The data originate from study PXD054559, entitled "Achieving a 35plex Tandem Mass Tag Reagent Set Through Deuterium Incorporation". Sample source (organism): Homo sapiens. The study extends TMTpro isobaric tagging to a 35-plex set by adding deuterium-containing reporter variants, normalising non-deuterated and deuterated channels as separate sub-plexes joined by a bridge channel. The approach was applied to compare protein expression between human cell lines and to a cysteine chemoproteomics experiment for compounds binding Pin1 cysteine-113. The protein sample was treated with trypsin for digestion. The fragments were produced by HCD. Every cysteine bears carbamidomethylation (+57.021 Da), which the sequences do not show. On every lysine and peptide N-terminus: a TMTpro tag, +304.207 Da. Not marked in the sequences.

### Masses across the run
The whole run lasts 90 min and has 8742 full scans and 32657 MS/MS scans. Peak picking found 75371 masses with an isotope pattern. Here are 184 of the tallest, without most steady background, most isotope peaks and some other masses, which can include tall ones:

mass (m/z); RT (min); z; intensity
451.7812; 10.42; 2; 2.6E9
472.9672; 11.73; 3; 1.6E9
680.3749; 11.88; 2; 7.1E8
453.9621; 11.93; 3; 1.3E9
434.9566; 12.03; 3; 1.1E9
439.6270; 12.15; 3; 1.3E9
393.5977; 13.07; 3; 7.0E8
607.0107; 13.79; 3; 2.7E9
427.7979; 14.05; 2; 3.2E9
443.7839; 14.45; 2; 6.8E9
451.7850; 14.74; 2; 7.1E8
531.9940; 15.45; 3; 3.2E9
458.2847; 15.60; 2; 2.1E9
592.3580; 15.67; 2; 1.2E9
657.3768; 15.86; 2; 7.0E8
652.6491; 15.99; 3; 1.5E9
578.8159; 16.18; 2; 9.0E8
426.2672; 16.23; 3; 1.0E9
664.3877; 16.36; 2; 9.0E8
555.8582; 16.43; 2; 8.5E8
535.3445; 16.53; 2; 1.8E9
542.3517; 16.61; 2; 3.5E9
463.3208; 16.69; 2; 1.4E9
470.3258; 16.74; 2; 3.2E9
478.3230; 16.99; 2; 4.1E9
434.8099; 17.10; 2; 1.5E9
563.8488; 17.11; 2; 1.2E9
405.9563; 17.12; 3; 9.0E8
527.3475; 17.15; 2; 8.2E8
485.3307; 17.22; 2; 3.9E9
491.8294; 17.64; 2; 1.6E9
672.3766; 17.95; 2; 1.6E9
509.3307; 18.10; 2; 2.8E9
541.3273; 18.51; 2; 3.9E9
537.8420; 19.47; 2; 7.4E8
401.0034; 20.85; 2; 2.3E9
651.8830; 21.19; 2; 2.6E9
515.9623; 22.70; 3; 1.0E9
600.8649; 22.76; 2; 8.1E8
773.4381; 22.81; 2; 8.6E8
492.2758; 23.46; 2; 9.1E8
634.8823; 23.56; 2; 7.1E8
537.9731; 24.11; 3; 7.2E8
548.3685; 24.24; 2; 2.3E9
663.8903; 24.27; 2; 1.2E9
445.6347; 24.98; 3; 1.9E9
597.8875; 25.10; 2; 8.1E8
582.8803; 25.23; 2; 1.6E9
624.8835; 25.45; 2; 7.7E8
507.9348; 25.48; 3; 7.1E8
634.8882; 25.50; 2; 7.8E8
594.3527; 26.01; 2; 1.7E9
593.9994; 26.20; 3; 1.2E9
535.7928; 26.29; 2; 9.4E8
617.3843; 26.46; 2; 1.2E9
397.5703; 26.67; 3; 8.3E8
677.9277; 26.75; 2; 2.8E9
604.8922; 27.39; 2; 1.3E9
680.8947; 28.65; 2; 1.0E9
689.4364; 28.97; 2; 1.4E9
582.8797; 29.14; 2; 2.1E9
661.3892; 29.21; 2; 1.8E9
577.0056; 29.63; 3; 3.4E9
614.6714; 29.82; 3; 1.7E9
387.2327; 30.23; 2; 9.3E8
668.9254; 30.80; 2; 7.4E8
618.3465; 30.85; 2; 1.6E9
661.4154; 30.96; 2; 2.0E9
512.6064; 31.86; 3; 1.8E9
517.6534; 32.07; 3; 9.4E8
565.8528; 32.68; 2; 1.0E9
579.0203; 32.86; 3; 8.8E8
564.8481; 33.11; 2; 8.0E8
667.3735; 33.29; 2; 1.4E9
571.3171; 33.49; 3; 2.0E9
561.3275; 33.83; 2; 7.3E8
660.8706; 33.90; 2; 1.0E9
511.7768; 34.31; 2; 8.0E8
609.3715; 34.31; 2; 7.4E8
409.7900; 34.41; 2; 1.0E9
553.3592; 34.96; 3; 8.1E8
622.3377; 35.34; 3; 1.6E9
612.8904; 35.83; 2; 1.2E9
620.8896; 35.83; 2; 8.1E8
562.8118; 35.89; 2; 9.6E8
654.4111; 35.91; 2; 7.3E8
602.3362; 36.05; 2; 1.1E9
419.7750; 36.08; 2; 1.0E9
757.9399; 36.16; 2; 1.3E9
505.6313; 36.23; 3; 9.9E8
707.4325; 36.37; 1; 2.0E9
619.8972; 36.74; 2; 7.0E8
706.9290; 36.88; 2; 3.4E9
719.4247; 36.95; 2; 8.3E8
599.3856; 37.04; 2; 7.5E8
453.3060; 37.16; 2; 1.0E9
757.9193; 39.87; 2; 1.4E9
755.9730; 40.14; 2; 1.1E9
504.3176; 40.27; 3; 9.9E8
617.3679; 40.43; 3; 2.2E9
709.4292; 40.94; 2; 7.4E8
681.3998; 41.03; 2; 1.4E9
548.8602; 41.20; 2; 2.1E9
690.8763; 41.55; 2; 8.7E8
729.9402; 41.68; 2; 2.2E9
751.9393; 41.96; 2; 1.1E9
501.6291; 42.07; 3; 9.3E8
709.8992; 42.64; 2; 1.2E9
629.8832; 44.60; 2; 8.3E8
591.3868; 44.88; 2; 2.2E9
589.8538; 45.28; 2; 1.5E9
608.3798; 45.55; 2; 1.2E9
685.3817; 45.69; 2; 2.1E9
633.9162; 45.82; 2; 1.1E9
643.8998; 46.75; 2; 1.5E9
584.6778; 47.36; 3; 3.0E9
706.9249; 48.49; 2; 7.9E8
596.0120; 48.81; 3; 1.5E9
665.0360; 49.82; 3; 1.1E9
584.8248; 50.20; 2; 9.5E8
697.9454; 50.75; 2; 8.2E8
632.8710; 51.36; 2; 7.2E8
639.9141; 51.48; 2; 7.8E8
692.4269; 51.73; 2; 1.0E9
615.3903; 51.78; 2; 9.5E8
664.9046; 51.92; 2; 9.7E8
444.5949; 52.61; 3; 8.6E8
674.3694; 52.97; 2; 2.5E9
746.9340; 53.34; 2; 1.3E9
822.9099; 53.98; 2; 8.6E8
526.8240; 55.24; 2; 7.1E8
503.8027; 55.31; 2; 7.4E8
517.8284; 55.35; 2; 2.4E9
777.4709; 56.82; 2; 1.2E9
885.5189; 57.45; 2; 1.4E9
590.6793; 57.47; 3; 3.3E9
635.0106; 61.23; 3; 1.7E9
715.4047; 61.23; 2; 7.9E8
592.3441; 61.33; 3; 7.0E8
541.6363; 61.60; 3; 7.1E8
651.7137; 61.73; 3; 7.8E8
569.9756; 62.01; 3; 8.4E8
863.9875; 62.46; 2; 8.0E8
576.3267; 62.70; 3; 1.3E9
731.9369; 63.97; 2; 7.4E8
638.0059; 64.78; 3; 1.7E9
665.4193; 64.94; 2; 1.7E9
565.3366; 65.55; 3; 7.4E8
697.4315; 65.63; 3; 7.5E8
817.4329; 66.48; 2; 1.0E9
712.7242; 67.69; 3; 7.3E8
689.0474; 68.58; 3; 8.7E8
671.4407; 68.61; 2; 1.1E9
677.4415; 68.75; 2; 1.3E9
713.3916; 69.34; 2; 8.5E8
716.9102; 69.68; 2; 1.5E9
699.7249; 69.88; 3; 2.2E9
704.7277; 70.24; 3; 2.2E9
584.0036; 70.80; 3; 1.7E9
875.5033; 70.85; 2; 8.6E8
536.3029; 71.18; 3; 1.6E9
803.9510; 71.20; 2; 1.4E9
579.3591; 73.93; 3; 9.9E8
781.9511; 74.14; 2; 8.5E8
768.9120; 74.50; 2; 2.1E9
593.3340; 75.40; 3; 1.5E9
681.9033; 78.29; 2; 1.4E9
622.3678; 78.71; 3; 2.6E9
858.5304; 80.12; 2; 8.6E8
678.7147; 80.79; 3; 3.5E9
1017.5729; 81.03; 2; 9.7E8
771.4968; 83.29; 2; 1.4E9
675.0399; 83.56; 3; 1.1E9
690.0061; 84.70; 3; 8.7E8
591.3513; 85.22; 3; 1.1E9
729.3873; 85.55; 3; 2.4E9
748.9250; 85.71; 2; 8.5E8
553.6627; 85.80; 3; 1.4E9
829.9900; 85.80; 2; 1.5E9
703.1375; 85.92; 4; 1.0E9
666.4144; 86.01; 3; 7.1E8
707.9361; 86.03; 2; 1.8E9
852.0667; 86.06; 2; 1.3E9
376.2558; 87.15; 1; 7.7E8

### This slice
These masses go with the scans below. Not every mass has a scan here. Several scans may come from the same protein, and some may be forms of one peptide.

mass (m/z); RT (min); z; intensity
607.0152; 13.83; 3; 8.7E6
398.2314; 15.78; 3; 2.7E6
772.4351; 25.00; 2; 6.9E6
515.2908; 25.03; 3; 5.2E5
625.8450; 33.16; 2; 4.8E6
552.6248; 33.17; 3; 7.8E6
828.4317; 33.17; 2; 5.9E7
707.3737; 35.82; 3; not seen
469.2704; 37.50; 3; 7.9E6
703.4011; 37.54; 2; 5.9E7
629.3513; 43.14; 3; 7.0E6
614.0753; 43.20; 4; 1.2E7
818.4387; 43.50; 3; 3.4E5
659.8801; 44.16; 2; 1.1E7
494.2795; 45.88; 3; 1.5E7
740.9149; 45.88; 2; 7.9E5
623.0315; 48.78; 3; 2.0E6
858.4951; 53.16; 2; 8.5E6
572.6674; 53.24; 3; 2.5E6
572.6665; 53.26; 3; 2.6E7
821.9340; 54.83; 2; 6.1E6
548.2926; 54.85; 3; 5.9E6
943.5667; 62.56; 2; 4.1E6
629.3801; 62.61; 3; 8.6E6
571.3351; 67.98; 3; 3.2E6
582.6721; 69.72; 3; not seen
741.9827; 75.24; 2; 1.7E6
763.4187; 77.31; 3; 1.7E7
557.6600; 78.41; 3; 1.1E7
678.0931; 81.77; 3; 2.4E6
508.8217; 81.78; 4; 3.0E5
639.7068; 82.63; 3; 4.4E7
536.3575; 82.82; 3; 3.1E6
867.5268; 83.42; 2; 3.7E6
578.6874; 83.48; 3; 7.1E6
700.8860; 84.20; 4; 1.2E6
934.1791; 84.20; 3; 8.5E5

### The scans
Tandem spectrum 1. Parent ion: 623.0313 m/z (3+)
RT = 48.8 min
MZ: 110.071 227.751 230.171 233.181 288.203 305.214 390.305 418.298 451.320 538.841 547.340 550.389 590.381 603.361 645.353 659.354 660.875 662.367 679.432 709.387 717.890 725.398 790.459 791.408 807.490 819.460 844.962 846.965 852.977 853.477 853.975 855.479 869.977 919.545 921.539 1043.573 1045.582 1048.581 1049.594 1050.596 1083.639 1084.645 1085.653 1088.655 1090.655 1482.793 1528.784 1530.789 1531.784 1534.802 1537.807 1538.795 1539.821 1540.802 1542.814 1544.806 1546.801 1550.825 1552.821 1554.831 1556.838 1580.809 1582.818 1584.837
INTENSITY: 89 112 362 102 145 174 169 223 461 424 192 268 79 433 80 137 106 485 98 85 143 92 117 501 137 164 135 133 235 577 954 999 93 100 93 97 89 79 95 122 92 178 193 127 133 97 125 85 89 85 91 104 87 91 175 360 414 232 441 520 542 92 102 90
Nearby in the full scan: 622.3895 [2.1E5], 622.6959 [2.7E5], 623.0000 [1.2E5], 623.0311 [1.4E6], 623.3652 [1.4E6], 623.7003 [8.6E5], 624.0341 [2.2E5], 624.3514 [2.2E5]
Suggested sequence: LEDELRQEVK
Reliability: near certain
Alternatives: none found
Peak annotations: 451.320 y1 +K, 550.389 y2 +V, 679.432 y3 +E, 807.490 y4 +Q, 538.841 y6(2+) +LR, 603.361 y7(2+) +E, 660.875 y8(2+) +D, 725.398 y9(2+) +E, 418.298 b1 +L, 547.340 b2 +E, 662.367 b3 +D, 791.408 b4 +E, 659.354 b8(2+), 790.459 y4-NH3, 1043.573 b6-NH3, 390.305 a1, 305.214 tag ion

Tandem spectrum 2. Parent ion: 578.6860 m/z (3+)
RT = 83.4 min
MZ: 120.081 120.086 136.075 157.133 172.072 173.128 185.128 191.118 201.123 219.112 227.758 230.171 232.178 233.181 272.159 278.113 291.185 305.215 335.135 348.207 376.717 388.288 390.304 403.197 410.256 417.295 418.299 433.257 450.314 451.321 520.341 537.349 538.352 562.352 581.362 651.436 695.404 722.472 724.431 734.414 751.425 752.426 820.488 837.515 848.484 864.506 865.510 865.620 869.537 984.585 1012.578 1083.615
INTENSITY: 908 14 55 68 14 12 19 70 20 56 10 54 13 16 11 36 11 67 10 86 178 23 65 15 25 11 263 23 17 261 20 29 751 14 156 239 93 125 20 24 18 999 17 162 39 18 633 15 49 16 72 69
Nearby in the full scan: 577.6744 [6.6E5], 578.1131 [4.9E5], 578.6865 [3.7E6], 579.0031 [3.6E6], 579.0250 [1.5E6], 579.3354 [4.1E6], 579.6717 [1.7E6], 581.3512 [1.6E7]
Suggested sequence: IYNGLFAISK
Reliability: near certain
Alternatives: none found
Peak annotations: 451.321 y1 +K, 538.352 y2 +S, 651.436 y3 +I, 722.472 y4 +A, 869.537 y5 +F, 418.299 b1 +I, 581.362 b2 +Y, 695.404 b3 +N, 752.426 b4 +G, 865.510 b5 +L, 1012.578 b6 +F, 1083.615 b7 +A, 520.341 y2-H2O, 734.414 b4-H2O, 848.484 b5-NH3, 390.304 a1, 724.431 a4, 837.515 a5, 984.585 a6, 157.133 internal-AI-CO, 172.072 internal-NG, 173.128 internal-IS-CO, 185.128 internal-AI, 191.118 internal-FA-CO, 201.123 internal-IS, 219.112 internal-FA, 272.159 internal-AIS, 278.113 internal-YN, 335.135 internal-YNG, 120.081 immonium F, 136.075 immonium Y, 305.215 tag ion

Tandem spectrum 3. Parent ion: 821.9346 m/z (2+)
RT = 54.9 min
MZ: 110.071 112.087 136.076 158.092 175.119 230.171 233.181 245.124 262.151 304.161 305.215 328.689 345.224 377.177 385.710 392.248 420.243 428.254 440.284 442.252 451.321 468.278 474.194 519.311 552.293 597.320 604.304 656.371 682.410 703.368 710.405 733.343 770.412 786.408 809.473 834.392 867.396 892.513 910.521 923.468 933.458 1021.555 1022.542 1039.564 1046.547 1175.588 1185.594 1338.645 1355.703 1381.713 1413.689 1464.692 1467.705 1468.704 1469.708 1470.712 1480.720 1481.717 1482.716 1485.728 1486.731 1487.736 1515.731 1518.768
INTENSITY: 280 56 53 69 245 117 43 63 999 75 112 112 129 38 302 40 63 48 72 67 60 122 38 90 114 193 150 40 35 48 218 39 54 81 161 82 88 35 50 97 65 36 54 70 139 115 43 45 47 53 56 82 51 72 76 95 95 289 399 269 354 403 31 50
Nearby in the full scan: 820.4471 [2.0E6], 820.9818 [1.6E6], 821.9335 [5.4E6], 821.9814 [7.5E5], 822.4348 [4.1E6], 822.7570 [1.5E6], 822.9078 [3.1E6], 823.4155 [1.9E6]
Suggested sequence: YELVTELNDSR
Reliability: near certain
Alternatives: none found
Peak annotations: 175.119 y1 +R, 262.151 y2 +S, 377.177 y3 +D, 604.304 y5 +LN, 733.343 y6 +E, 834.392 y7 +T, 933.458 y8 +V, 1046.547 y9 +L, 1175.588 y10 +E, 468.278 b1 +Y, 597.320 b2 +E, 710.405 b3 +L, 809.473 b4 +V, 910.521 b5 +T, 1039.564 b6 +E, 1381.713 b9 +LND, 158.092 y1-NH3, 245.124 y2-NH3, 474.194 y4-NH3, 892.513 b5-H2O, 1021.555 b6-H2O, 440.284 a1, 682.410 a3, 112.087 immonium R-NH3, 136.076 immonium Y, 305.215 tag ion

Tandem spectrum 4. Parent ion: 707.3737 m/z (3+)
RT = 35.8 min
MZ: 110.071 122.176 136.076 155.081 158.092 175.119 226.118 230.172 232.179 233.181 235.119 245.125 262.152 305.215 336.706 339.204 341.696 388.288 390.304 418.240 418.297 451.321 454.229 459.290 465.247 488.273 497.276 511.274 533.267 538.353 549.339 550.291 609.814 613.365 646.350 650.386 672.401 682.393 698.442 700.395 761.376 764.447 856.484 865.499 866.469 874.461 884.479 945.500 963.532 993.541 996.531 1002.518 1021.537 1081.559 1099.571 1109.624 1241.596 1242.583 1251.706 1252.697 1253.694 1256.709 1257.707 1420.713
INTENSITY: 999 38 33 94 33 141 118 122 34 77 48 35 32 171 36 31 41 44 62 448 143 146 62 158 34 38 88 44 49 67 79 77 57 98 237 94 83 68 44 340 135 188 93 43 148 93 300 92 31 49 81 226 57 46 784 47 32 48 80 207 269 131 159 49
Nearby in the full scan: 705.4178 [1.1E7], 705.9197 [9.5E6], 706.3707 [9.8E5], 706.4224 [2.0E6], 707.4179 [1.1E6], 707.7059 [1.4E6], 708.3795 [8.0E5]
Suggested sequence: PGPGSPSHPGALDLDGVSR
Reliability: near certain
Alternatives: none found
Peak annotations: 175.119 y1 +R, 262.152 y2 +S, 418.240 y4 +GV, 533.267 y5 +D, 646.350 y6 +L, 761.376 y7 +D, 874.461 y8 +L, 945.500 y9 +A, 1002.518 y10 +G, 1099.571 y11 +P, 550.291 y11(2+), 1420.713 y14 +PSH, 459.290 b2 +PG, 613.365 b4 +PG, 700.395 b5 +S, 884.479 b7 +PS, 1021.537 b8 +H, 511.274 b8(2+), 158.092 y1-NH3, 245.125 y2-NH3, 1081.559 y11-H2O, 609.814 y12-H2O(2+), 866.469 b7-H2O, 672.401 a5, 856.484 a7, 993.541 a8, 155.081 internal-GP, 226.118 internal-PGA, 235.119 internal-HP, 339.204 internal-PGAL, 454.229 internal-PGALD, 110.071 immonium H, 305.215 tag ion

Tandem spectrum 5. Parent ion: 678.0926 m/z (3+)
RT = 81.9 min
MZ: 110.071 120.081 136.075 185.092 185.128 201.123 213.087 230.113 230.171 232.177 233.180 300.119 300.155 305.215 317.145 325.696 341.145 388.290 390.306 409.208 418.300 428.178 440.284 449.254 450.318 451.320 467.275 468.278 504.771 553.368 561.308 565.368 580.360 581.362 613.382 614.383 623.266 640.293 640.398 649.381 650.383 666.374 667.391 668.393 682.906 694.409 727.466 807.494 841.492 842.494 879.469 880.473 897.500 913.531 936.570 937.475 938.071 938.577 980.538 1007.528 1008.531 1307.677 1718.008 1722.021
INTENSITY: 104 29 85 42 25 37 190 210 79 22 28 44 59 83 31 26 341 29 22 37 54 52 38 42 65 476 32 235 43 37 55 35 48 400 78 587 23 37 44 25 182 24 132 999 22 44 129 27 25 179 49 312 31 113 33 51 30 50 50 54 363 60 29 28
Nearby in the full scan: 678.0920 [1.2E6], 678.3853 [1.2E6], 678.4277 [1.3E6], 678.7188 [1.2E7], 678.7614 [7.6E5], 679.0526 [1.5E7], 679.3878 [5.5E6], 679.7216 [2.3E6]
Suggested sequence: LFEILNDKK
Reliability: very likely
Alternatives: none found
Peak annotations: 451.320 y1 +K, 418.300 b1 +L, 565.368 b2 +F, 694.409 b3 +E, 807.494 b4 +I, 390.306 a1, 120.081 immonium F, 305.215 tag ion
Likely interfering peptide: YISPDQLADLYK/3 at m/z 678.72, with 581.362 b2, 614.383 y2, 668.393 b3, 727.466 y3, 842.494 y4, 880.473 b5, 913.531 y5, 1008.531 b6, 1307.677 b9

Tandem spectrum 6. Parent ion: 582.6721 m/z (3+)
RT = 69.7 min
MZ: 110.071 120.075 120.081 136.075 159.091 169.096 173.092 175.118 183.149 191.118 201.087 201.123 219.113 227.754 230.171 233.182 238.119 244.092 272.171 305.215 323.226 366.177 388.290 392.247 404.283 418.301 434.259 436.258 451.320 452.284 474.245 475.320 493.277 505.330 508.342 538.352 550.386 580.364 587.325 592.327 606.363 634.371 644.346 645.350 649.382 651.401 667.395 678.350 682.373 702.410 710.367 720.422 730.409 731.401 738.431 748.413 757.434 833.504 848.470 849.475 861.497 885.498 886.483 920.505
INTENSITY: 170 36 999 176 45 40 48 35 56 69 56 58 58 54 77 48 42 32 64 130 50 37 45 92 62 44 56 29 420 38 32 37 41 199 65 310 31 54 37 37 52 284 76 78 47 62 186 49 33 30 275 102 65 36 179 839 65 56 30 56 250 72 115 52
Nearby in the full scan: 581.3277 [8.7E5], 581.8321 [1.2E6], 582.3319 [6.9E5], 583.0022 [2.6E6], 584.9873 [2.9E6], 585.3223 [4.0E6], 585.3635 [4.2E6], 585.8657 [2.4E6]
Suggested sequence: SLENIFAESK
Reliability: near certain
Alternatives: none found
Peak annotations: 451.320 y1 +K, 538.352 y2 +S, 667.395 y3 +E, 738.431 y4 +A, 885.498 y5 +F, 392.247 b1 +S, 505.330 b2 +L, 634.371 b3 +E, 748.413 b4 +N, 861.497 b5 +I, 649.382 y3-H2O, 720.422 y4-H2O, 730.409 b4-H2O, 833.504 a5, 173.092 internal-AE-CO, 191.118 internal-FA-CO, 201.087 internal-AE, 219.113 internal-FA, 244.092 internal-EN, 120.081 immonium F, 305.215 tag ion

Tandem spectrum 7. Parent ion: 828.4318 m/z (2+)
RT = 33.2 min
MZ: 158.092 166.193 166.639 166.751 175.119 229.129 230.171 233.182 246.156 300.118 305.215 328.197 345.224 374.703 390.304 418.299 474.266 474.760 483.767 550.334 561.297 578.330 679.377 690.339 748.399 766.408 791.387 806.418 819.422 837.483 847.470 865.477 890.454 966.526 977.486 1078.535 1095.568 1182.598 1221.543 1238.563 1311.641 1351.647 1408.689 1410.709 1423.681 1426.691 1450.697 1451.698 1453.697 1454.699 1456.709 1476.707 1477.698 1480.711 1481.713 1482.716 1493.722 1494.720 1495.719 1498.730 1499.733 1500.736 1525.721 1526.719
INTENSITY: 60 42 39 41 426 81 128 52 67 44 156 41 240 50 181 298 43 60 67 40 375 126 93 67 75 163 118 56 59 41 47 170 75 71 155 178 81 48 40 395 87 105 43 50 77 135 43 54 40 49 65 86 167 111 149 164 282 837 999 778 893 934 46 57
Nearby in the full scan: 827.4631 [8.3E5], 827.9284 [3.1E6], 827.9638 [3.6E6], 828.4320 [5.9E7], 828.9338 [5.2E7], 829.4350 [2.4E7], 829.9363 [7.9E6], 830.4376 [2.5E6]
Suggested sequence: LCTSVTESEVAR
Reliability: near certain
Alternatives: none found
Peak annotations: 175.119 y1 +R, 246.156 y2 +A, 345.224 y3 +V, 474.266 y4 +E, 561.297 y5 +S, 690.339 y6 +E, 791.387 y7 +T, 890.454 y8 +V, 977.486 y9 +S, 1078.535 y10 +T, 1238.563 y11 +C, 418.299 b1 +L, 578.330 b2 +C, 679.377 b3 +T, 766.408 b4 +S, 865.477 b5 +V, 966.526 b6 +T, 1095.568 b7 +E, 1182.598 b8 +S, 1311.641 b9 +E, 1410.709 b10 +V, 158.092 y1-NH3, 229.129 y2-NH3, 328.197 y3-NH3, 1221.543 y11-NH3, 748.399 b4-H2O, 847.470 b5-H2O, 390.304 a1, 550.334 a2, 837.483 a5, 819.422 precursor-H2O(2+), 305.215 tag ion

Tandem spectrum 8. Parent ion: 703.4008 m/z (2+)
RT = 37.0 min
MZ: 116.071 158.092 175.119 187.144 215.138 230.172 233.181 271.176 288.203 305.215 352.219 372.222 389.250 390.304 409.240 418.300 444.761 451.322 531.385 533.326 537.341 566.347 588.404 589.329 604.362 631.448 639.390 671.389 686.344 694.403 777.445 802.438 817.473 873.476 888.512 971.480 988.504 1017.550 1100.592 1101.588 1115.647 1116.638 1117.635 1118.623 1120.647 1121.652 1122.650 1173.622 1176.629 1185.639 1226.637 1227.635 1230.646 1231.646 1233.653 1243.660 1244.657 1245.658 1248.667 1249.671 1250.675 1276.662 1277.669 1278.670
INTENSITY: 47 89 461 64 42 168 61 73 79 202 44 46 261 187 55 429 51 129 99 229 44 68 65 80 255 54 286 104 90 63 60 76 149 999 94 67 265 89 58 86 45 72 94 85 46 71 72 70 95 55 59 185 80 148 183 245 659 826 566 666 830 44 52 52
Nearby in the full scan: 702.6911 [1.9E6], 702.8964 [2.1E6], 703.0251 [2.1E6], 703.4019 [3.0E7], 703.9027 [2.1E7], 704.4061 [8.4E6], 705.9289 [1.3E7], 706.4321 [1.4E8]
Suggested sequence: IDAVNAETIR
Reliability: near certain
Alternatives: none found
Peak annotations: 175.119 y1 +R, 288.203 y2 +I, 389.250 y3 +T, 589.329 y5 +AE, 802.438 y7 +VN, 873.476 y8 +A, 988.504 y9 +D, 418.300 b1 +I, 533.326 b2 +D, 604.362 b3 +A, 817.473 b5 +VN, 888.512 b6 +A, 1017.550 b7 +E, 158.092 y1-NH3, 271.176 y2-NH3, 372.222 y3-NH3, 686.344 y6-NH3, 971.480 y9-NH3, 1100.592 b8-H2O, 390.304 a1, 694.403 precursor-H2O(2+), 305.215 tag ion

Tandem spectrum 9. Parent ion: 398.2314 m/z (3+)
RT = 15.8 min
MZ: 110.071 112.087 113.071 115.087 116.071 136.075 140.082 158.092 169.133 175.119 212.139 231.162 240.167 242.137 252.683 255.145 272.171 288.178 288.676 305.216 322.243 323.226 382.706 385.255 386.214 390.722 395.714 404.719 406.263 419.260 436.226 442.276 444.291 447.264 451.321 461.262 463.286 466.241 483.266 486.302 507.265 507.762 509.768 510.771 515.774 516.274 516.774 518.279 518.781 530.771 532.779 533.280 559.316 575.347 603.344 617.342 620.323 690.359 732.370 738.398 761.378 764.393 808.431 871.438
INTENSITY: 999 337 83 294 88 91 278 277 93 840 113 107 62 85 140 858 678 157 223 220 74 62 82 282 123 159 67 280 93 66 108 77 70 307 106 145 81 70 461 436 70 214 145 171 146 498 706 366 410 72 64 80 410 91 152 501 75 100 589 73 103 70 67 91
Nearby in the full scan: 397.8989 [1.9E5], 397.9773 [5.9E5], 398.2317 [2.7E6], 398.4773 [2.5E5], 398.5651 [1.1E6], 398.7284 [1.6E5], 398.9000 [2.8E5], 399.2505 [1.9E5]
Suggested sequence: RDMTIPR
Reliability: near certain
Alternatives: none found
Peak annotations: 175.119 y1 +R, 272.171 y2 +P, 385.255 y3 +I, 486.302 y4 +T, 617.342 y5 +M, 732.370 y6 +D, 231.162 b1(2+) +R, 288.676 b2(2+) +D, 808.431 b4 +MT, 404.719 b4(2+), 461.262 b5(2+) +I, 158.092 y1-NH3, 255.145 y2-NH3, 559.316 b2-NH3, 690.359 b3-NH3, 395.714 b4-H2O(2+), 112.087 immonium R-NH3, 305.216 tag ion

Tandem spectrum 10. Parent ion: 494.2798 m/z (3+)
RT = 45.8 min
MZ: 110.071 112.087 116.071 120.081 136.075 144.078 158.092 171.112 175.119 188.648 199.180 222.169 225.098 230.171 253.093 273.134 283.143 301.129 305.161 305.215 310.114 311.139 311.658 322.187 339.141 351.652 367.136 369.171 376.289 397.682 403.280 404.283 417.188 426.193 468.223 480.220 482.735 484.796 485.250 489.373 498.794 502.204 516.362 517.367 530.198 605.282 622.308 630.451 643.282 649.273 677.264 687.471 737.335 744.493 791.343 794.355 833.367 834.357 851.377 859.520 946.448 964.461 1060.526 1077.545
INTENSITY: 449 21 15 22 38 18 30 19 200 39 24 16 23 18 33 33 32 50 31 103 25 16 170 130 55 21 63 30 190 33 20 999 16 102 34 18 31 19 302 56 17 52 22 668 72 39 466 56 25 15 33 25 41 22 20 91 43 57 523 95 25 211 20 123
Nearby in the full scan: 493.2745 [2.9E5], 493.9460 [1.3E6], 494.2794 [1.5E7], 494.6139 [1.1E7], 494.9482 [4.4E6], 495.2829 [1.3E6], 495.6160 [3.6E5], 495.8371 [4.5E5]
Suggested sequence: VILGGDHYFR
Reliability: near certain
Alternatives: none found
Peak annotations: 175.119 y1 +R, 322.187 y2 +F, 485.250 y3 +Y, 622.308 y4 +H, 311.658 y4(2+), 737.335 y5 +D, 369.171 y5(2+), 794.355 y6 +G, 397.682 y6(2+), 851.377 y7 +G, 426.193 y7(2+), 964.461 y8 +L, 482.735 y8(2+), 1077.545 y9 +I, 404.283 b1 +V, 517.367 b2 +I, 630.451 b3 +L, 687.471 b4 +G, 744.493 b5 +G, 859.520 b6 +D, 498.794 b7(2+) +H, 158.092 y1-NH3, 305.161 y2-NH3, 468.223 y3-NH3, 605.282 y4-NH3, 833.367 y7-H2O, 834.357 y7-NH3, 417.188 y7-H2O(2+), 946.448 y8-H2O, 1060.526 y9-NH3, 376.289 a1, 489.373 a2, 171.112 internal-LG, 225.098 internal-DH-CO, 253.093 internal-DH, 273.134 internal-HY-CO, 283.143 internal-YF-CO, 301.129 internal-HY, 310.114 internal-GDH, 311.139 internal-YF, 367.136 internal-GGDH, 110.071 immonium H, 112.087 immonium R-NH3, 120.081 immonium F, 136.075 immonium Y, 305.215 tag ion

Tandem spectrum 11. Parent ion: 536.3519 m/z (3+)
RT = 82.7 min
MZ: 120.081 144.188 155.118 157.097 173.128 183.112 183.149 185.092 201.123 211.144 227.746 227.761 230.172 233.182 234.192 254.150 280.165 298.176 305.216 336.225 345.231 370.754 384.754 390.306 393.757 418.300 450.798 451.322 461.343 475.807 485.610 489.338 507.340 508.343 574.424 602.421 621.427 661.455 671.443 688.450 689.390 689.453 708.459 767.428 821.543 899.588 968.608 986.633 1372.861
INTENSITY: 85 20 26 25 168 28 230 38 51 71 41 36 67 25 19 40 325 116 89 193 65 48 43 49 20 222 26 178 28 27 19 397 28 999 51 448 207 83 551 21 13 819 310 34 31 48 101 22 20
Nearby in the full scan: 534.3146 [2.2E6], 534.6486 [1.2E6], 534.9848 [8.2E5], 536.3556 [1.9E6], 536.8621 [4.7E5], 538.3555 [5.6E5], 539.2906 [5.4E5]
Suggested sequence: LALSPLSLGK
Reliability: near certain
Alternatives: none found
Peak annotations: 451.322 y1 +K, 508.343 y2 +G, 621.427 y3 +L, 708.459 y4 +S, 821.543 y5 +L, 418.300 b1 +L, 489.338 b2 +A, 602.421 b3 +L, 689.453 b4 +S, 899.588 b6 +PL, 986.633 b7 +S, 450.798 y6-H2O(2+), 671.443 b4-H2O, 968.608 b7-H2O, 390.306 a1, 461.343 a2, 574.424 a3, 661.455 a4, 157.097 internal-SP-CO, 173.128 internal-LS-CO, 183.112 internal-LS-H2O, 183.149 internal-PL-CO, 185.092 internal-SP, 201.123 internal-LS, 211.144 internal-PL, 280.165 internal-LSP-H2O, 298.176 internal-LSP, 305.216 tag ion

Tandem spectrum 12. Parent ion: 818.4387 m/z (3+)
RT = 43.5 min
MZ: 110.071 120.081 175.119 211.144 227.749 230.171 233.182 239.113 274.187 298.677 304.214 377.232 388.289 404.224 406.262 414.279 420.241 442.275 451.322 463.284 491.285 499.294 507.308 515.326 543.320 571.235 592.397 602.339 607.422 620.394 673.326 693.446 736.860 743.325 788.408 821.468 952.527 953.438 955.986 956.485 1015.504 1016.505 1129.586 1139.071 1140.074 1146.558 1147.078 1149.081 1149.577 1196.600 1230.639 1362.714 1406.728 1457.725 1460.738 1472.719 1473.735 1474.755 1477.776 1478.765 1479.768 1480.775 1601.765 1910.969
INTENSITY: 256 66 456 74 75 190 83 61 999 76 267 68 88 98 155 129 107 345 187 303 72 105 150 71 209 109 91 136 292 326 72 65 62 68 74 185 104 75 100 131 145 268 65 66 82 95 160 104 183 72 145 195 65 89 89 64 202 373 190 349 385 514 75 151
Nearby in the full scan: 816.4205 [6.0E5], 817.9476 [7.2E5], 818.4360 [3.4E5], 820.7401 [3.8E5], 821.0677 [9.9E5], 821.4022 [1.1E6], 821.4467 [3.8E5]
Suggested sequence: HTPLVEFEEEESDKR
Reliability: very likely
Alternatives: none found
Peak annotations: 175.119 y1 +R, 607.422 y2 +K, 304.214 y2(2+), 1196.600 y7, 1472.719 y9 +FE, 736.860 y9(2+), 1601.765 y10 +E, 1910.969 y13 +PLV, 955.986 y13(2+), 442.275 b1 +H, 543.320 b2 +T, 377.232 b4(2+) +PL, 491.285 b6(2+) +VE, 1140.074 b14(2+), 414.279 a1, 515.326 a2, 110.071 immonium H, 120.081 immonium F, 956.485 y13(2+) 13C

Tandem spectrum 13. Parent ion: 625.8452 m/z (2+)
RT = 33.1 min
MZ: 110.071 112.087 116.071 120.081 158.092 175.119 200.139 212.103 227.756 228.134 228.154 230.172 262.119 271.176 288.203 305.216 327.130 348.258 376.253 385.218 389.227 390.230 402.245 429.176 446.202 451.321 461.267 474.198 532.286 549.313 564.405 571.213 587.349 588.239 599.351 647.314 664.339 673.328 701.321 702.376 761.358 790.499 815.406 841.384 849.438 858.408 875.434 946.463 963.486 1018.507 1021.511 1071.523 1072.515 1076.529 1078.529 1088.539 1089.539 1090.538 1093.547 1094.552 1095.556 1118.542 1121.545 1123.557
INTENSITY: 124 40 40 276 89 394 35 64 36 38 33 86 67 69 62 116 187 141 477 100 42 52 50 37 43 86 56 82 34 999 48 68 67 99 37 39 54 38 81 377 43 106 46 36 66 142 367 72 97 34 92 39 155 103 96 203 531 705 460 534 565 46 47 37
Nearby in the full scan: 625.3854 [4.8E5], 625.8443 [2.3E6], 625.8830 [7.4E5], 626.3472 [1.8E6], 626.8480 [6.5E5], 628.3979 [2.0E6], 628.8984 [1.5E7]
Suggested sequence: APNDFNLR
Reliability: near certain
Alternatives: none found
Peak annotations: 175.119 y1 +R, 288.203 y2 +L, 402.245 y3 +N, 549.313 y4 +F, 664.339 y5 +D, 875.434 y7 +PN, 376.253 b1 +A, 587.349 b3 +PN, 702.376 b4 +D, 849.438 b5 +F, 963.486 b6 +N, 158.092 y1-NH3, 271.176 y2-NH3, 385.218 y3-NH3, 532.286 y4-NH3, 647.314 y5-NH3, 761.358 y6-NH3, 858.408 y7-NH3, 946.463 b6-NH3, 348.258 a1, 200.139 internal-NL-CO, 212.103 internal-PN, 228.134 internal-NL, 262.119 internal-FN, 327.130 internal-PND, 474.198 internal-PNDF, 588.239 internal-PNDFN, 701.321 internal-PNDFNL, 112.087 immonium R-NH3, 120.081 immonium F, 305.216 tag ion

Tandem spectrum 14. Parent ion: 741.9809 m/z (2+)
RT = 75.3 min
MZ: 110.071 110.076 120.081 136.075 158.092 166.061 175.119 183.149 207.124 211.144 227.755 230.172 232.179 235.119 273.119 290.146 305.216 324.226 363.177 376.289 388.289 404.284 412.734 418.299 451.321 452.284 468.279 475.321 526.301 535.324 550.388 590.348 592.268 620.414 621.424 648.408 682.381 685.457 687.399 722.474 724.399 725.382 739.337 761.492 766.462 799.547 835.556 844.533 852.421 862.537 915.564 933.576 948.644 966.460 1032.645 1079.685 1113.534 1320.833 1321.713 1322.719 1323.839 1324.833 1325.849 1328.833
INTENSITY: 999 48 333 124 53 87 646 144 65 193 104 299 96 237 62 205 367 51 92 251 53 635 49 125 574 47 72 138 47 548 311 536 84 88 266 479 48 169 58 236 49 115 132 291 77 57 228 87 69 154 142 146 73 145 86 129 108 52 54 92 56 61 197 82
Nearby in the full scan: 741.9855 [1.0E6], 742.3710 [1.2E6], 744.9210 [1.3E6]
Suggested sequence: VMILTAVK
Reliability: near certain
Alternatives: none found
Peak annotations: 451.321 y1 +K, 550.388 y2 +V, 621.424 y3 +A, 722.474 y4 +T, 835.556 y5 +L, 948.644 y6 +I, 1079.685 y7 +M, 404.284 b1 +V, 535.324 b2 +M, 648.408 b3 +I, 761.492 b4 +L, 862.537 b5 +T, 933.576 b6 +A, 1032.645 b7 +V, 844.533 b5-H2O, 915.564 b6-H2O, 376.289 a1, 620.414 a3, 305.216 tag ion

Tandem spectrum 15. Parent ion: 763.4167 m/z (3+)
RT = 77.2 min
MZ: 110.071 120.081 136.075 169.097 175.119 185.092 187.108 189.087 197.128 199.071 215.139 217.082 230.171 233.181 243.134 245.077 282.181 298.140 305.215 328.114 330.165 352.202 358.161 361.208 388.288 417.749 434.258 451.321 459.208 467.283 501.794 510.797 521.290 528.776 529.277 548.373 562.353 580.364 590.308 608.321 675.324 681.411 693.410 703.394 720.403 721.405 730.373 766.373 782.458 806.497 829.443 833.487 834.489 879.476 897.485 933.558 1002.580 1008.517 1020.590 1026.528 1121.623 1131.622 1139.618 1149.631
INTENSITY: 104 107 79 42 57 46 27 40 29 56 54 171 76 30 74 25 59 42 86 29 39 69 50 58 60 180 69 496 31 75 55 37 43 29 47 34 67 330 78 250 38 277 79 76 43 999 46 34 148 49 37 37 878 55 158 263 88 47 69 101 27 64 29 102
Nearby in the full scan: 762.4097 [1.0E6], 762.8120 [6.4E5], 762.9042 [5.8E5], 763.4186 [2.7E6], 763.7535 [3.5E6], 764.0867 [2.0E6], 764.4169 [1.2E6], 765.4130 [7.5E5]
Suggested sequence: ESSLLVSELEDTTEK
Reliability: near certain
Alternatives: none found
Peak annotations: 451.321 y1 +K, 580.364 y2 +E, 681.411 y3 +T, 782.458 y4 +T, 897.485 y5 +D, 1026.528 y6 +E, 1139.618 y7 +L, 434.258 b1 +E, 521.290 b2 +S, 608.321 b3 +S, 721.405 b4 +L, 834.489 b5 +L, 933.558 b6 +V, 1020.590 b7 +S, 1149.631 b8 +E, 562.353 y2-H2O, 879.476 y5-H2O, 1008.517 y6-H2O, 590.308 b3-H2O, 703.394 b4-H2O, 1002.580 b7-H2O, 1131.622 b8-H2O, 693.410 a4, 806.497 a5, 169.097 internal-VS-H2O, 187.108 internal-VS, 189.087 internal-SE-CO, 199.071 internal-SE-H2O, 215.139 internal-EL-CO, 217.082 internal-SE, 243.134 internal-EL, 245.077 internal-ED, 330.165 internal-SEL, 358.161 internal-LED, 459.208 internal-SELE, 305.215 tag ion

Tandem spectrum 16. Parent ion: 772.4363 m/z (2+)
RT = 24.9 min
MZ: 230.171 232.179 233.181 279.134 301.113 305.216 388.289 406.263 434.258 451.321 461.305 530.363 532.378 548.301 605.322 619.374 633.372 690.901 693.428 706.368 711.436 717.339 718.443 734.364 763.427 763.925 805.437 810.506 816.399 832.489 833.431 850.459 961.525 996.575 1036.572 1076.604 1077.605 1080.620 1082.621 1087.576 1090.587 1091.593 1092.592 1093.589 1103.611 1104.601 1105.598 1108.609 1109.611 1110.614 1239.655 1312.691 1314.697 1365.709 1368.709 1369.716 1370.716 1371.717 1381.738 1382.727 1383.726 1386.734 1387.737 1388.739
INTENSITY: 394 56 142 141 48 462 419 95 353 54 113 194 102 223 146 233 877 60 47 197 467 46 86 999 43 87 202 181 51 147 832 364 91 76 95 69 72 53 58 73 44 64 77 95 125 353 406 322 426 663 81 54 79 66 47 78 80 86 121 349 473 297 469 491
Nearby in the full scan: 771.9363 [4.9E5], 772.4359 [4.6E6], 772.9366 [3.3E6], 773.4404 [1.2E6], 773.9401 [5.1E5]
Suggested sequence: ENGEVKPY
Reliability: near certain
Alternatives: none found
Peak annotations: 279.134 y2 +PY, 711.436 y3 +K, 810.506 y4 +V, 996.575 y6 +GE, 1110.614 y7 +N, 434.258 b1 +E, 548.301 b2 +N, 605.322 b3 +G, 734.364 b4 +E, 833.431 b5 +V, 633.372 b6(2+) +K, 693.428 y3-H2O, 1093.589 y7-NH3, 717.339 b4-NH3, 816.399 b5-NH3, 406.263 a1, 706.368 a4, 805.437 a5, 763.427 precursor-H2O(2+), 763.925 precursor-NH3(2+), 301.113 internal-NGE, 718.443 internal-GEVK, 305.216 tag ion

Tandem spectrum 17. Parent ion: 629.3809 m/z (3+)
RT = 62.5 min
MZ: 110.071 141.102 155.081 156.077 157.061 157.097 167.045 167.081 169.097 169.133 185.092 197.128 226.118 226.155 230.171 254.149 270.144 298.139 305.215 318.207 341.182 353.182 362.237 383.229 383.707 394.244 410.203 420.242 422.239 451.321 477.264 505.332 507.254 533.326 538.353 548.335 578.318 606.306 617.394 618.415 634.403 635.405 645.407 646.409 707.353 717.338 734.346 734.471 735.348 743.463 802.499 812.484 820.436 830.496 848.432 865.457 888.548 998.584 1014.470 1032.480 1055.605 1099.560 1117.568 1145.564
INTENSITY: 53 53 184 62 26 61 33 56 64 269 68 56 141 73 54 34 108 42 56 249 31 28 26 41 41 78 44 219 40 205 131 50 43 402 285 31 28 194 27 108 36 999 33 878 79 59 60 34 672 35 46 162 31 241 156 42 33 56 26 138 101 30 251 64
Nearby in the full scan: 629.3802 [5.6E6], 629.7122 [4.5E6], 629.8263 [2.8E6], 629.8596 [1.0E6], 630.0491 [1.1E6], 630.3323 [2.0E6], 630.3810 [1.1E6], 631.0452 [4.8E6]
Suggested sequence: DLLPSPAGPVPSK
Reliability: near certain
Alternatives: none found
Peak annotations: 451.321 y1 +K, 538.353 y2 +S, 635.405 y3 +P, 318.207 y3(2+), 734.471 y4 +V, 888.548 y6 +GP, 420.242 b1 +D, 533.326 b2 +L, 646.409 b3 +L, 743.463 b4 +P, 830.496 b5 +S, 998.584 b7 +PA, 1055.605 b8 +G, 617.394 y3-H2O, 812.484 b5-H2O, 505.332 a2, 618.415 a3, 802.499 a5, 141.102 internal-PA-CO, 155.081 internal-GP, 157.097 internal-PS-CO, 167.081 internal-PS-H2O, 169.097 internal-PA, 169.133 internal-PV-CO, 185.092 internal-PS, 197.128 internal-PV, 226.118 internal-PAG, 254.149 internal-GPV, 353.182 internal-PSPA, 410.203 internal-PSPAG, 422.239 internal-PAGPV, 507.254 internal-PSPAGP, 305.215 tag ion

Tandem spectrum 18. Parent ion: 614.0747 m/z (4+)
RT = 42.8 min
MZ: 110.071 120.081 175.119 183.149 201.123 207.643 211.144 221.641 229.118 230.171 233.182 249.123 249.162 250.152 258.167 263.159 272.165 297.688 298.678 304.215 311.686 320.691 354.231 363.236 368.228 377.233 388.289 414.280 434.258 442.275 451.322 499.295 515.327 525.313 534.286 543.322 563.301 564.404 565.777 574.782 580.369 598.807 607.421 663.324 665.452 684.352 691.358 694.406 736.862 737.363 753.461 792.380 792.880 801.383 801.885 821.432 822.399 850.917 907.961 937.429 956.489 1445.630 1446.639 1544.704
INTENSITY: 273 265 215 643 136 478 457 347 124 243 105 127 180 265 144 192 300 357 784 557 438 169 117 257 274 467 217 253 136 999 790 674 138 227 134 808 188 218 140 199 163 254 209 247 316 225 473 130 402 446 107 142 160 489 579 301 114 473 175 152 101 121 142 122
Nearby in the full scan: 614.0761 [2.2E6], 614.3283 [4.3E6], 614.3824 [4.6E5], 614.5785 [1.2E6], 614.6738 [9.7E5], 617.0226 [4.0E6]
Same neutral mass as scan 12, in a different charge state. The peaks in common include that scan's b1, b2, b4(2+), y1, y2, y2(2+) and y9(2+).
Suggested sequence: HTPLVEFEEEESDKR
Reliability: near certain
Alternatives: none found
Peak annotations: 175.119 y1 +R, 607.421 y2 +K, 304.215 y2(2+), 534.286 y6(2+), 598.807 y7(2+) +E, 663.324 y8(2+) +E, 736.862 y9(2+) +F, 801.383 y10(2+) +E, 850.917 y11(2+) +V, 442.275 b1 +H, 221.641 b1(2+), 543.322 b2 +T, 272.165 b2(2+), 320.691 b3(2+) +P, 753.461 b4 +L, 377.233 b4(2+), 792.380 y10-H2O(2+), 792.880 y10-NH3(2+), 525.313 b2-H2O, 263.159 b2-H2O(2+), 311.686 b3-H2O(2+), 368.228 b4-H2O(2+), 414.280 a1, 515.327 a2, 183.149 internal-PL-CO, 201.123 internal-VE-CO, 211.144 internal-PL, 229.118 internal-VE, 110.071 immonium H, 120.081 immonium F, 737.363 y9(2+) 13C, 801.885 y10(2+) 13C

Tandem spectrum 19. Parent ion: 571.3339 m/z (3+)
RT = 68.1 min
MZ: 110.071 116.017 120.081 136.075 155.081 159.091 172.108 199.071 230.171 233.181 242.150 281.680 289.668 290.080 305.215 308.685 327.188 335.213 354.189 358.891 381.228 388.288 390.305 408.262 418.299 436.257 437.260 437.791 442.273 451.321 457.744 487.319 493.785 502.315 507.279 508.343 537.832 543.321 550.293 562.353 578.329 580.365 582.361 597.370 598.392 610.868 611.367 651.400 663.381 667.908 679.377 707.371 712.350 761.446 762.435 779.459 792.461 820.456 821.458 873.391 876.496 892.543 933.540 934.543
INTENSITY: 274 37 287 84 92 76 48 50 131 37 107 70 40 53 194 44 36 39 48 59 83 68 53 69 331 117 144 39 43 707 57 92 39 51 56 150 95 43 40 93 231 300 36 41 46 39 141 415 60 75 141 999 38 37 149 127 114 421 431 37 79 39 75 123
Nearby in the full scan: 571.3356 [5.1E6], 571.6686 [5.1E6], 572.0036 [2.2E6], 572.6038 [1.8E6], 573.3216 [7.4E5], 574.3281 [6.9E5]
Suggested sequence: ICEILQAEK
Reliability: near certain
Alternatives: none found
Peak annotations: 451.321 y1 +K, 580.365 y2 +E, 651.400 y3 +A, 779.459 y4 +Q, 892.543 y5 +L, 418.299 b1 +I, 578.329 b2 +C, 707.371 b3 +E, 820.456 b4 +I, 933.540 b5 +L, 562.353 y2-H2O, 281.680 y2-H2O(2+), 761.446 y4-H2O, 762.435 y4-NH3, 381.228 y4-H2O(2+), 390.305 a1, 679.377 a3, 792.461 a4, 242.150 internal-LQ, 290.080 internal-CE, 305.215 tag ion, 821.458 b4 13C

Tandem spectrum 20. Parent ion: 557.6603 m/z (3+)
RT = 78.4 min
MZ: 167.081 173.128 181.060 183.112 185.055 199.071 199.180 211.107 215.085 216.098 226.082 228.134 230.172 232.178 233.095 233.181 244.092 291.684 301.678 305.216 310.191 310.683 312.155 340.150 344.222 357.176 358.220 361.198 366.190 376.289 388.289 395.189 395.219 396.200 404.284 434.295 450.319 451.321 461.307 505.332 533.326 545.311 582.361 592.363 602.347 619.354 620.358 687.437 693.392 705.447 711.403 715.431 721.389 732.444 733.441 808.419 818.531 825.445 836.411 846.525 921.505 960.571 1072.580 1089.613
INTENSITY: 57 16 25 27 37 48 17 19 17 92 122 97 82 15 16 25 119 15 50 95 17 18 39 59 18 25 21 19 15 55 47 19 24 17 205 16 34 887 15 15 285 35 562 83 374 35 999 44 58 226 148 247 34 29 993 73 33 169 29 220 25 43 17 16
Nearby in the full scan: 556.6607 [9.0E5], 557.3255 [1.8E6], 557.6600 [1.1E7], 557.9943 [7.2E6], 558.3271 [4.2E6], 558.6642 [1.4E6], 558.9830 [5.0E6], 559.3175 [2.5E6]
Suggested sequence: VESLLNEMK
Reliability: near certain
Alternatives: none found
Peak annotations: 451.321 y1 +K, 582.361 y2 +M, 291.684 y2(2+), 711.403 y3 +E, 825.445 y4 +N, 404.284 b1 +V, 533.326 b2 +E, 620.358 b3 +S, 733.441 b4 +L, 846.525 b5 +L, 960.571 b6 +N, 1089.613 b7 +E, 434.295 y1-NH3, 693.392 y3-H2O, 808.419 y4-NH3, 921.505 y5-NH3, 602.347 b3-H2O, 715.431 b4-H2O, 1072.580 b7-NH3, 376.289 a1, 505.332 a2, 592.363 a3, 705.447 a4, 818.531 a5, 216.098 internal-NE-CO, 226.082 internal-NE-H2O, 228.134 internal-LN, 244.092 internal-NE, 357.176 internal-LNE, 305.216 tag ion

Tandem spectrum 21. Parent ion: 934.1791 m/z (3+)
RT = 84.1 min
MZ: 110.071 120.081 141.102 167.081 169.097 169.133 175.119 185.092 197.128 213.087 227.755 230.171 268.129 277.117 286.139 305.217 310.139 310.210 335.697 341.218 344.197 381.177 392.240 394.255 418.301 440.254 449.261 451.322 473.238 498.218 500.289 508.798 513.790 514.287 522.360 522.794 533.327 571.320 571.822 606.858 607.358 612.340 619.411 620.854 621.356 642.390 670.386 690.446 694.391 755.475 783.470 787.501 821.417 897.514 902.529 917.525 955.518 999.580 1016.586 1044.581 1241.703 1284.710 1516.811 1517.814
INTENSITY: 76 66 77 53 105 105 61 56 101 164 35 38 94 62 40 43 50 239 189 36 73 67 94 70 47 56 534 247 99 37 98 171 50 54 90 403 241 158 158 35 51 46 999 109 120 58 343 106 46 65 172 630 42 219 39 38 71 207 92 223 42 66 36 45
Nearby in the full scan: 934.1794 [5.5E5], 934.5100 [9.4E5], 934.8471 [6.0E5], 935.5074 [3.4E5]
Suggested sequence: LDHINFPVFEPSTPDPAPAK
Reliability: near certain
Alternatives: none found
Peak annotations: 451.322 y1 +K, 522.360 y2 +A, 619.411 y3 +P, 310.210 y3(2+), 690.446 y4 +A, 787.501 y5 +P, 394.255 y5(2+), 902.529 y6 +D, 999.580 y7 +P, 1284.710 y10 +PST, 418.301 b1 +L, 533.327 b2 +D, 670.386 b3 +H, 335.697 b3(2+), 783.470 b4 +I, 392.240 b4(2+), 897.514 b5 +N, 449.261 b5(2+), 1044.581 b6 +F, 522.794 b6(2+), 571.320 b7(2+) +P, 620.854 b8(2+) +V, 694.391 b9(2+) +F, 1516.811 b10 +E, 440.254 b5-H2O(2+), 513.790 b6-H2O(2+), 612.340 b8-NH3(2+), 642.390 a3, 755.475 a4, 1016.586 a6, 141.102 internal-PA-CO, 167.081 internal-PS-H2O, 169.097 internal-PA, 169.133 internal-PV-CO, 185.092 internal-PS, 197.128 internal-PV, 213.087 internal-PD, 268.129 internal-PST-H2O, 277.117 internal-FE, 286.139 internal-PST, 310.139 internal-PDP, 344.197 internal-FPV, 381.177 internal-PDPA, 473.238 internal-PVFE, 498.218 internal-PSTPD, 110.071 immonium H, 120.081 immonium F, 305.217 tag ion, 514.287 b6-H2O(2+) 13C, 571.822 b7(2+) 13C, 621.356 b8(2+) 13C, 1517.814 b10 13C

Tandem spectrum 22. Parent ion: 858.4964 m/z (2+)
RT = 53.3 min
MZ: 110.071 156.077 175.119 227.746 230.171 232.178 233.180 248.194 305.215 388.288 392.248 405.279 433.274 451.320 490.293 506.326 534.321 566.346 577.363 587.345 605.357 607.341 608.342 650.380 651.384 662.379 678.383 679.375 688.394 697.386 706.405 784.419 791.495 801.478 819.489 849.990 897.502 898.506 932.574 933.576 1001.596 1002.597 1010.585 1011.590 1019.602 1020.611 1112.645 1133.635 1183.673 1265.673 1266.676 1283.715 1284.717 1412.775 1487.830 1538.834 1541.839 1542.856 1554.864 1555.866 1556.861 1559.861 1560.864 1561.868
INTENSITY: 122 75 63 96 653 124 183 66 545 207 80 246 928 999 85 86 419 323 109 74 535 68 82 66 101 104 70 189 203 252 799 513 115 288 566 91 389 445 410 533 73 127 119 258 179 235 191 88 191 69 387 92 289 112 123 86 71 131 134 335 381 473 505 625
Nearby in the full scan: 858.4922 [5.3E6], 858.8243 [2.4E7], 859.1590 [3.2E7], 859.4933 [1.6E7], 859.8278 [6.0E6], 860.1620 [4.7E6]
Suggested sequence: QTATILSMDK
Reliability: near certain
Alternatives: none found
Peak annotations: 451.320 y1 +K, 566.346 y2 +D, 697.386 y3 +M, 784.419 y4 +S, 897.502 y5 +L, 1010.585 y6 +I, 1283.715 y9 +TAT, 433.274 b1 +Q, 534.321 b2 +T, 605.357 b3 +A, 706.405 b4 +T, 819.489 b5 +I, 932.574 b6 +L, 1019.602 b7 +S, 1265.673 b9 +MD, 679.375 y3-H2O, 587.345 b3-H2O, 688.394 b4-H2O, 801.478 b5-H2O, 1001.596 b7-H2O, 405.279 a1, 506.326 a2, 577.363 a3, 791.495 a5, 849.990 precursor-NH3(2+), 305.215 tag ion, 898.506 y5 13C

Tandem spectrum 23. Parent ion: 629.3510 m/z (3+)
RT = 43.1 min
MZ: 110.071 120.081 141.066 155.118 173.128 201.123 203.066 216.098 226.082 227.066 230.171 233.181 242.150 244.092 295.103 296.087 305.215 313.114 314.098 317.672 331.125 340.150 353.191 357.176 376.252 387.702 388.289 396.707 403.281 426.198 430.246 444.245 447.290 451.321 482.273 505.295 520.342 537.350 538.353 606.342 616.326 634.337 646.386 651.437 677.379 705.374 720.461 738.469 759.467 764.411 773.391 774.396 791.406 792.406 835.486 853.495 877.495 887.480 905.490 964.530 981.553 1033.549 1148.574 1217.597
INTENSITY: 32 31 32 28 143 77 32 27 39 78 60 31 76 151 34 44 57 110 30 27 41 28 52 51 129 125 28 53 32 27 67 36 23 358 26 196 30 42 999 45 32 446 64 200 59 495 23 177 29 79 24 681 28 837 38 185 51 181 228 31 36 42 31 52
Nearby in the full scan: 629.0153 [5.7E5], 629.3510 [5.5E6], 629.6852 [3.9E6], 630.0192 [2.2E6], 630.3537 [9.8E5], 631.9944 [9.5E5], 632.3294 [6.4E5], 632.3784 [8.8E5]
Suggested sequence: AEEASLQDSLSK
Reliability: near certain
Alternatives: none found
Peak annotations: 451.321 y1 +K, 538.353 y2 +S, 651.437 y3 +L, 738.469 y4 +S, 853.495 y5 +D, 981.553 y6 +Q, 376.252 b1 +A, 505.295 b2 +E, 634.337 b3 +E, 705.374 b4 +A, 792.406 b5 +S, 905.490 b6 +L, 1033.549 b7 +Q, 1148.574 b8 +D, 520.342 y2-H2O, 720.461 y4-H2O, 835.486 y5-H2O, 964.530 y6-NH3, 482.273 y6-H2O(2+), 616.326 b3-H2O, 774.396 b5-H2O, 887.480 b6-H2O, 1217.597 b9-H2O, 606.342 a3, 677.379 a4, 764.411 a5, 877.495 a6, 173.128 internal-SL-CO, 201.123 internal-SL, 203.066 internal-DS, 216.098 internal-QD-CO, 242.150 internal-LQ, 244.092 internal-QD, 313.114 internal-QDS-H2O, 331.125 internal-QDS, 357.176 internal-LQD, 305.215 tag ion

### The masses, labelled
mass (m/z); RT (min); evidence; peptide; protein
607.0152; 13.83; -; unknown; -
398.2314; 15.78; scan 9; RDMTIPR; SH3PXD2B
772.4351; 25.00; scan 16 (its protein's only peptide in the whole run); ENGEVKPY; COMMD8 (rests on one peptide)
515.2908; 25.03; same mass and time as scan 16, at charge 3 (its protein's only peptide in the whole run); ENGEVKPY; COMMD8 (rests on one peptide)
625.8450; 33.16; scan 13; APNDFNLR; PYGL
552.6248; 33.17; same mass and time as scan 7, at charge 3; LCTSVTESEVAR; PMPCB
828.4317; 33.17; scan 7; LCTSVTESEVAR; PMPCB
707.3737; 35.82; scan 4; PGPGSPSHPGALDLDGVSR; SH3PXD2B
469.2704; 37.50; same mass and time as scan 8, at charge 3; IDAVNAETIR; PMPCB
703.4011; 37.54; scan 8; IDAVNAETIR; PMPCB
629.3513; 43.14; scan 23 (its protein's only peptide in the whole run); AEEASLQDSLSK; CROCC (or a close relative) (rests on one peptide)
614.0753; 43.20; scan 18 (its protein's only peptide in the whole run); HTPLVEFEEEESDKR; MCCC1 (rests on one peptide)
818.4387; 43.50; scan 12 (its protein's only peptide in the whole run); HTPLVEFEEEESDKR; MCCC1 (rests on one peptide)
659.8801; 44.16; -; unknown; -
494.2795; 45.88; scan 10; VILGGDHYFR; KIF14
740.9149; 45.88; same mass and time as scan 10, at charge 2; VILGGDHYFR; KIF14
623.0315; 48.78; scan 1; LEDELRQEVK; KIF14
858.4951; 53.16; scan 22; QTATILSMDK; GTPBP1
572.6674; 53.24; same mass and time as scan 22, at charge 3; QTATILSMDK; GTPBP1
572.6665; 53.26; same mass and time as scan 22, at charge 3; QTATILSMDK; GTPBP1
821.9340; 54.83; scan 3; YELVTELNDSR; CENPF
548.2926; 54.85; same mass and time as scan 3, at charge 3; YELVTELNDSR; CENPF
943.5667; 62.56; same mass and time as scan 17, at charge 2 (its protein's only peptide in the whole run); DLLPSPAGPVPSK; AFF4 (rests on one peptide)
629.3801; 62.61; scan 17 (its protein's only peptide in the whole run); DLLPSPAGPVPSK; AFF4 (rests on one peptide)
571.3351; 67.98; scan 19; ICEILQAEK; CENPF
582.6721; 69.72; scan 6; SLENIFAESK; KIF14
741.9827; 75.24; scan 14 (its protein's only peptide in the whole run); VMILTAVK; SHPRH (rests on one peptide)
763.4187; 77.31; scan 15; ESSLLVSELEDTTEK; KIF14
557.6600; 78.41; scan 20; VESLLNEMK; CENPF
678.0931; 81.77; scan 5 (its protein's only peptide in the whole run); LFEILNDKK; DDX59 (rests on one peptide)
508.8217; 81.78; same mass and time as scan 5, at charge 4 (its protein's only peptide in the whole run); LFEILNDKK; DDX59 (rests on one peptide)
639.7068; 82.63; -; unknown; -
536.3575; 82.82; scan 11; LALSPLSLGK; CENPF
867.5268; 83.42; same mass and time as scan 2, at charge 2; IYNGLFAISK; KIF14
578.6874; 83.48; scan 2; IYNGLFAISK; KIF14
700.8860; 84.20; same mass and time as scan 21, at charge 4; LDHINFPVFEPSTPDPAPAK; SMG8
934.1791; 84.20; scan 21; LDHINFPVFEPSTPDPAPAK; SMG8

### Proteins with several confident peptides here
- Scans 1, 2, 6, 10 and 15: 5 peptides of Kinesin-like protein KIF14 (KIF14, Q15058). These scans cover residues 99-113, 888-897, 1274-1283, 1337-1346 and 1466-1475 of its 1648 residues.
- Scans 3, 11, 19 and 20: 4 peptides of Centromere protein F (CENPF, P49454). These scans cover residues 1306-1325, 1797-1805 and 3020-3029 of its 3114 residues.
- Scans 4 and 9: 2 peptides of SH3 and PX domain-containing protein 2B (SH3PXD2B, A1X283). These scans cover residues 287-305 and 350-356 of its 911 residues.
- Scans 7 and 8: 2 peptides of Mitochondrial-processing peptidase subunit beta (PMPCB, O75439). These scans cover residues 388-399 and 442-451 of its 489 residues.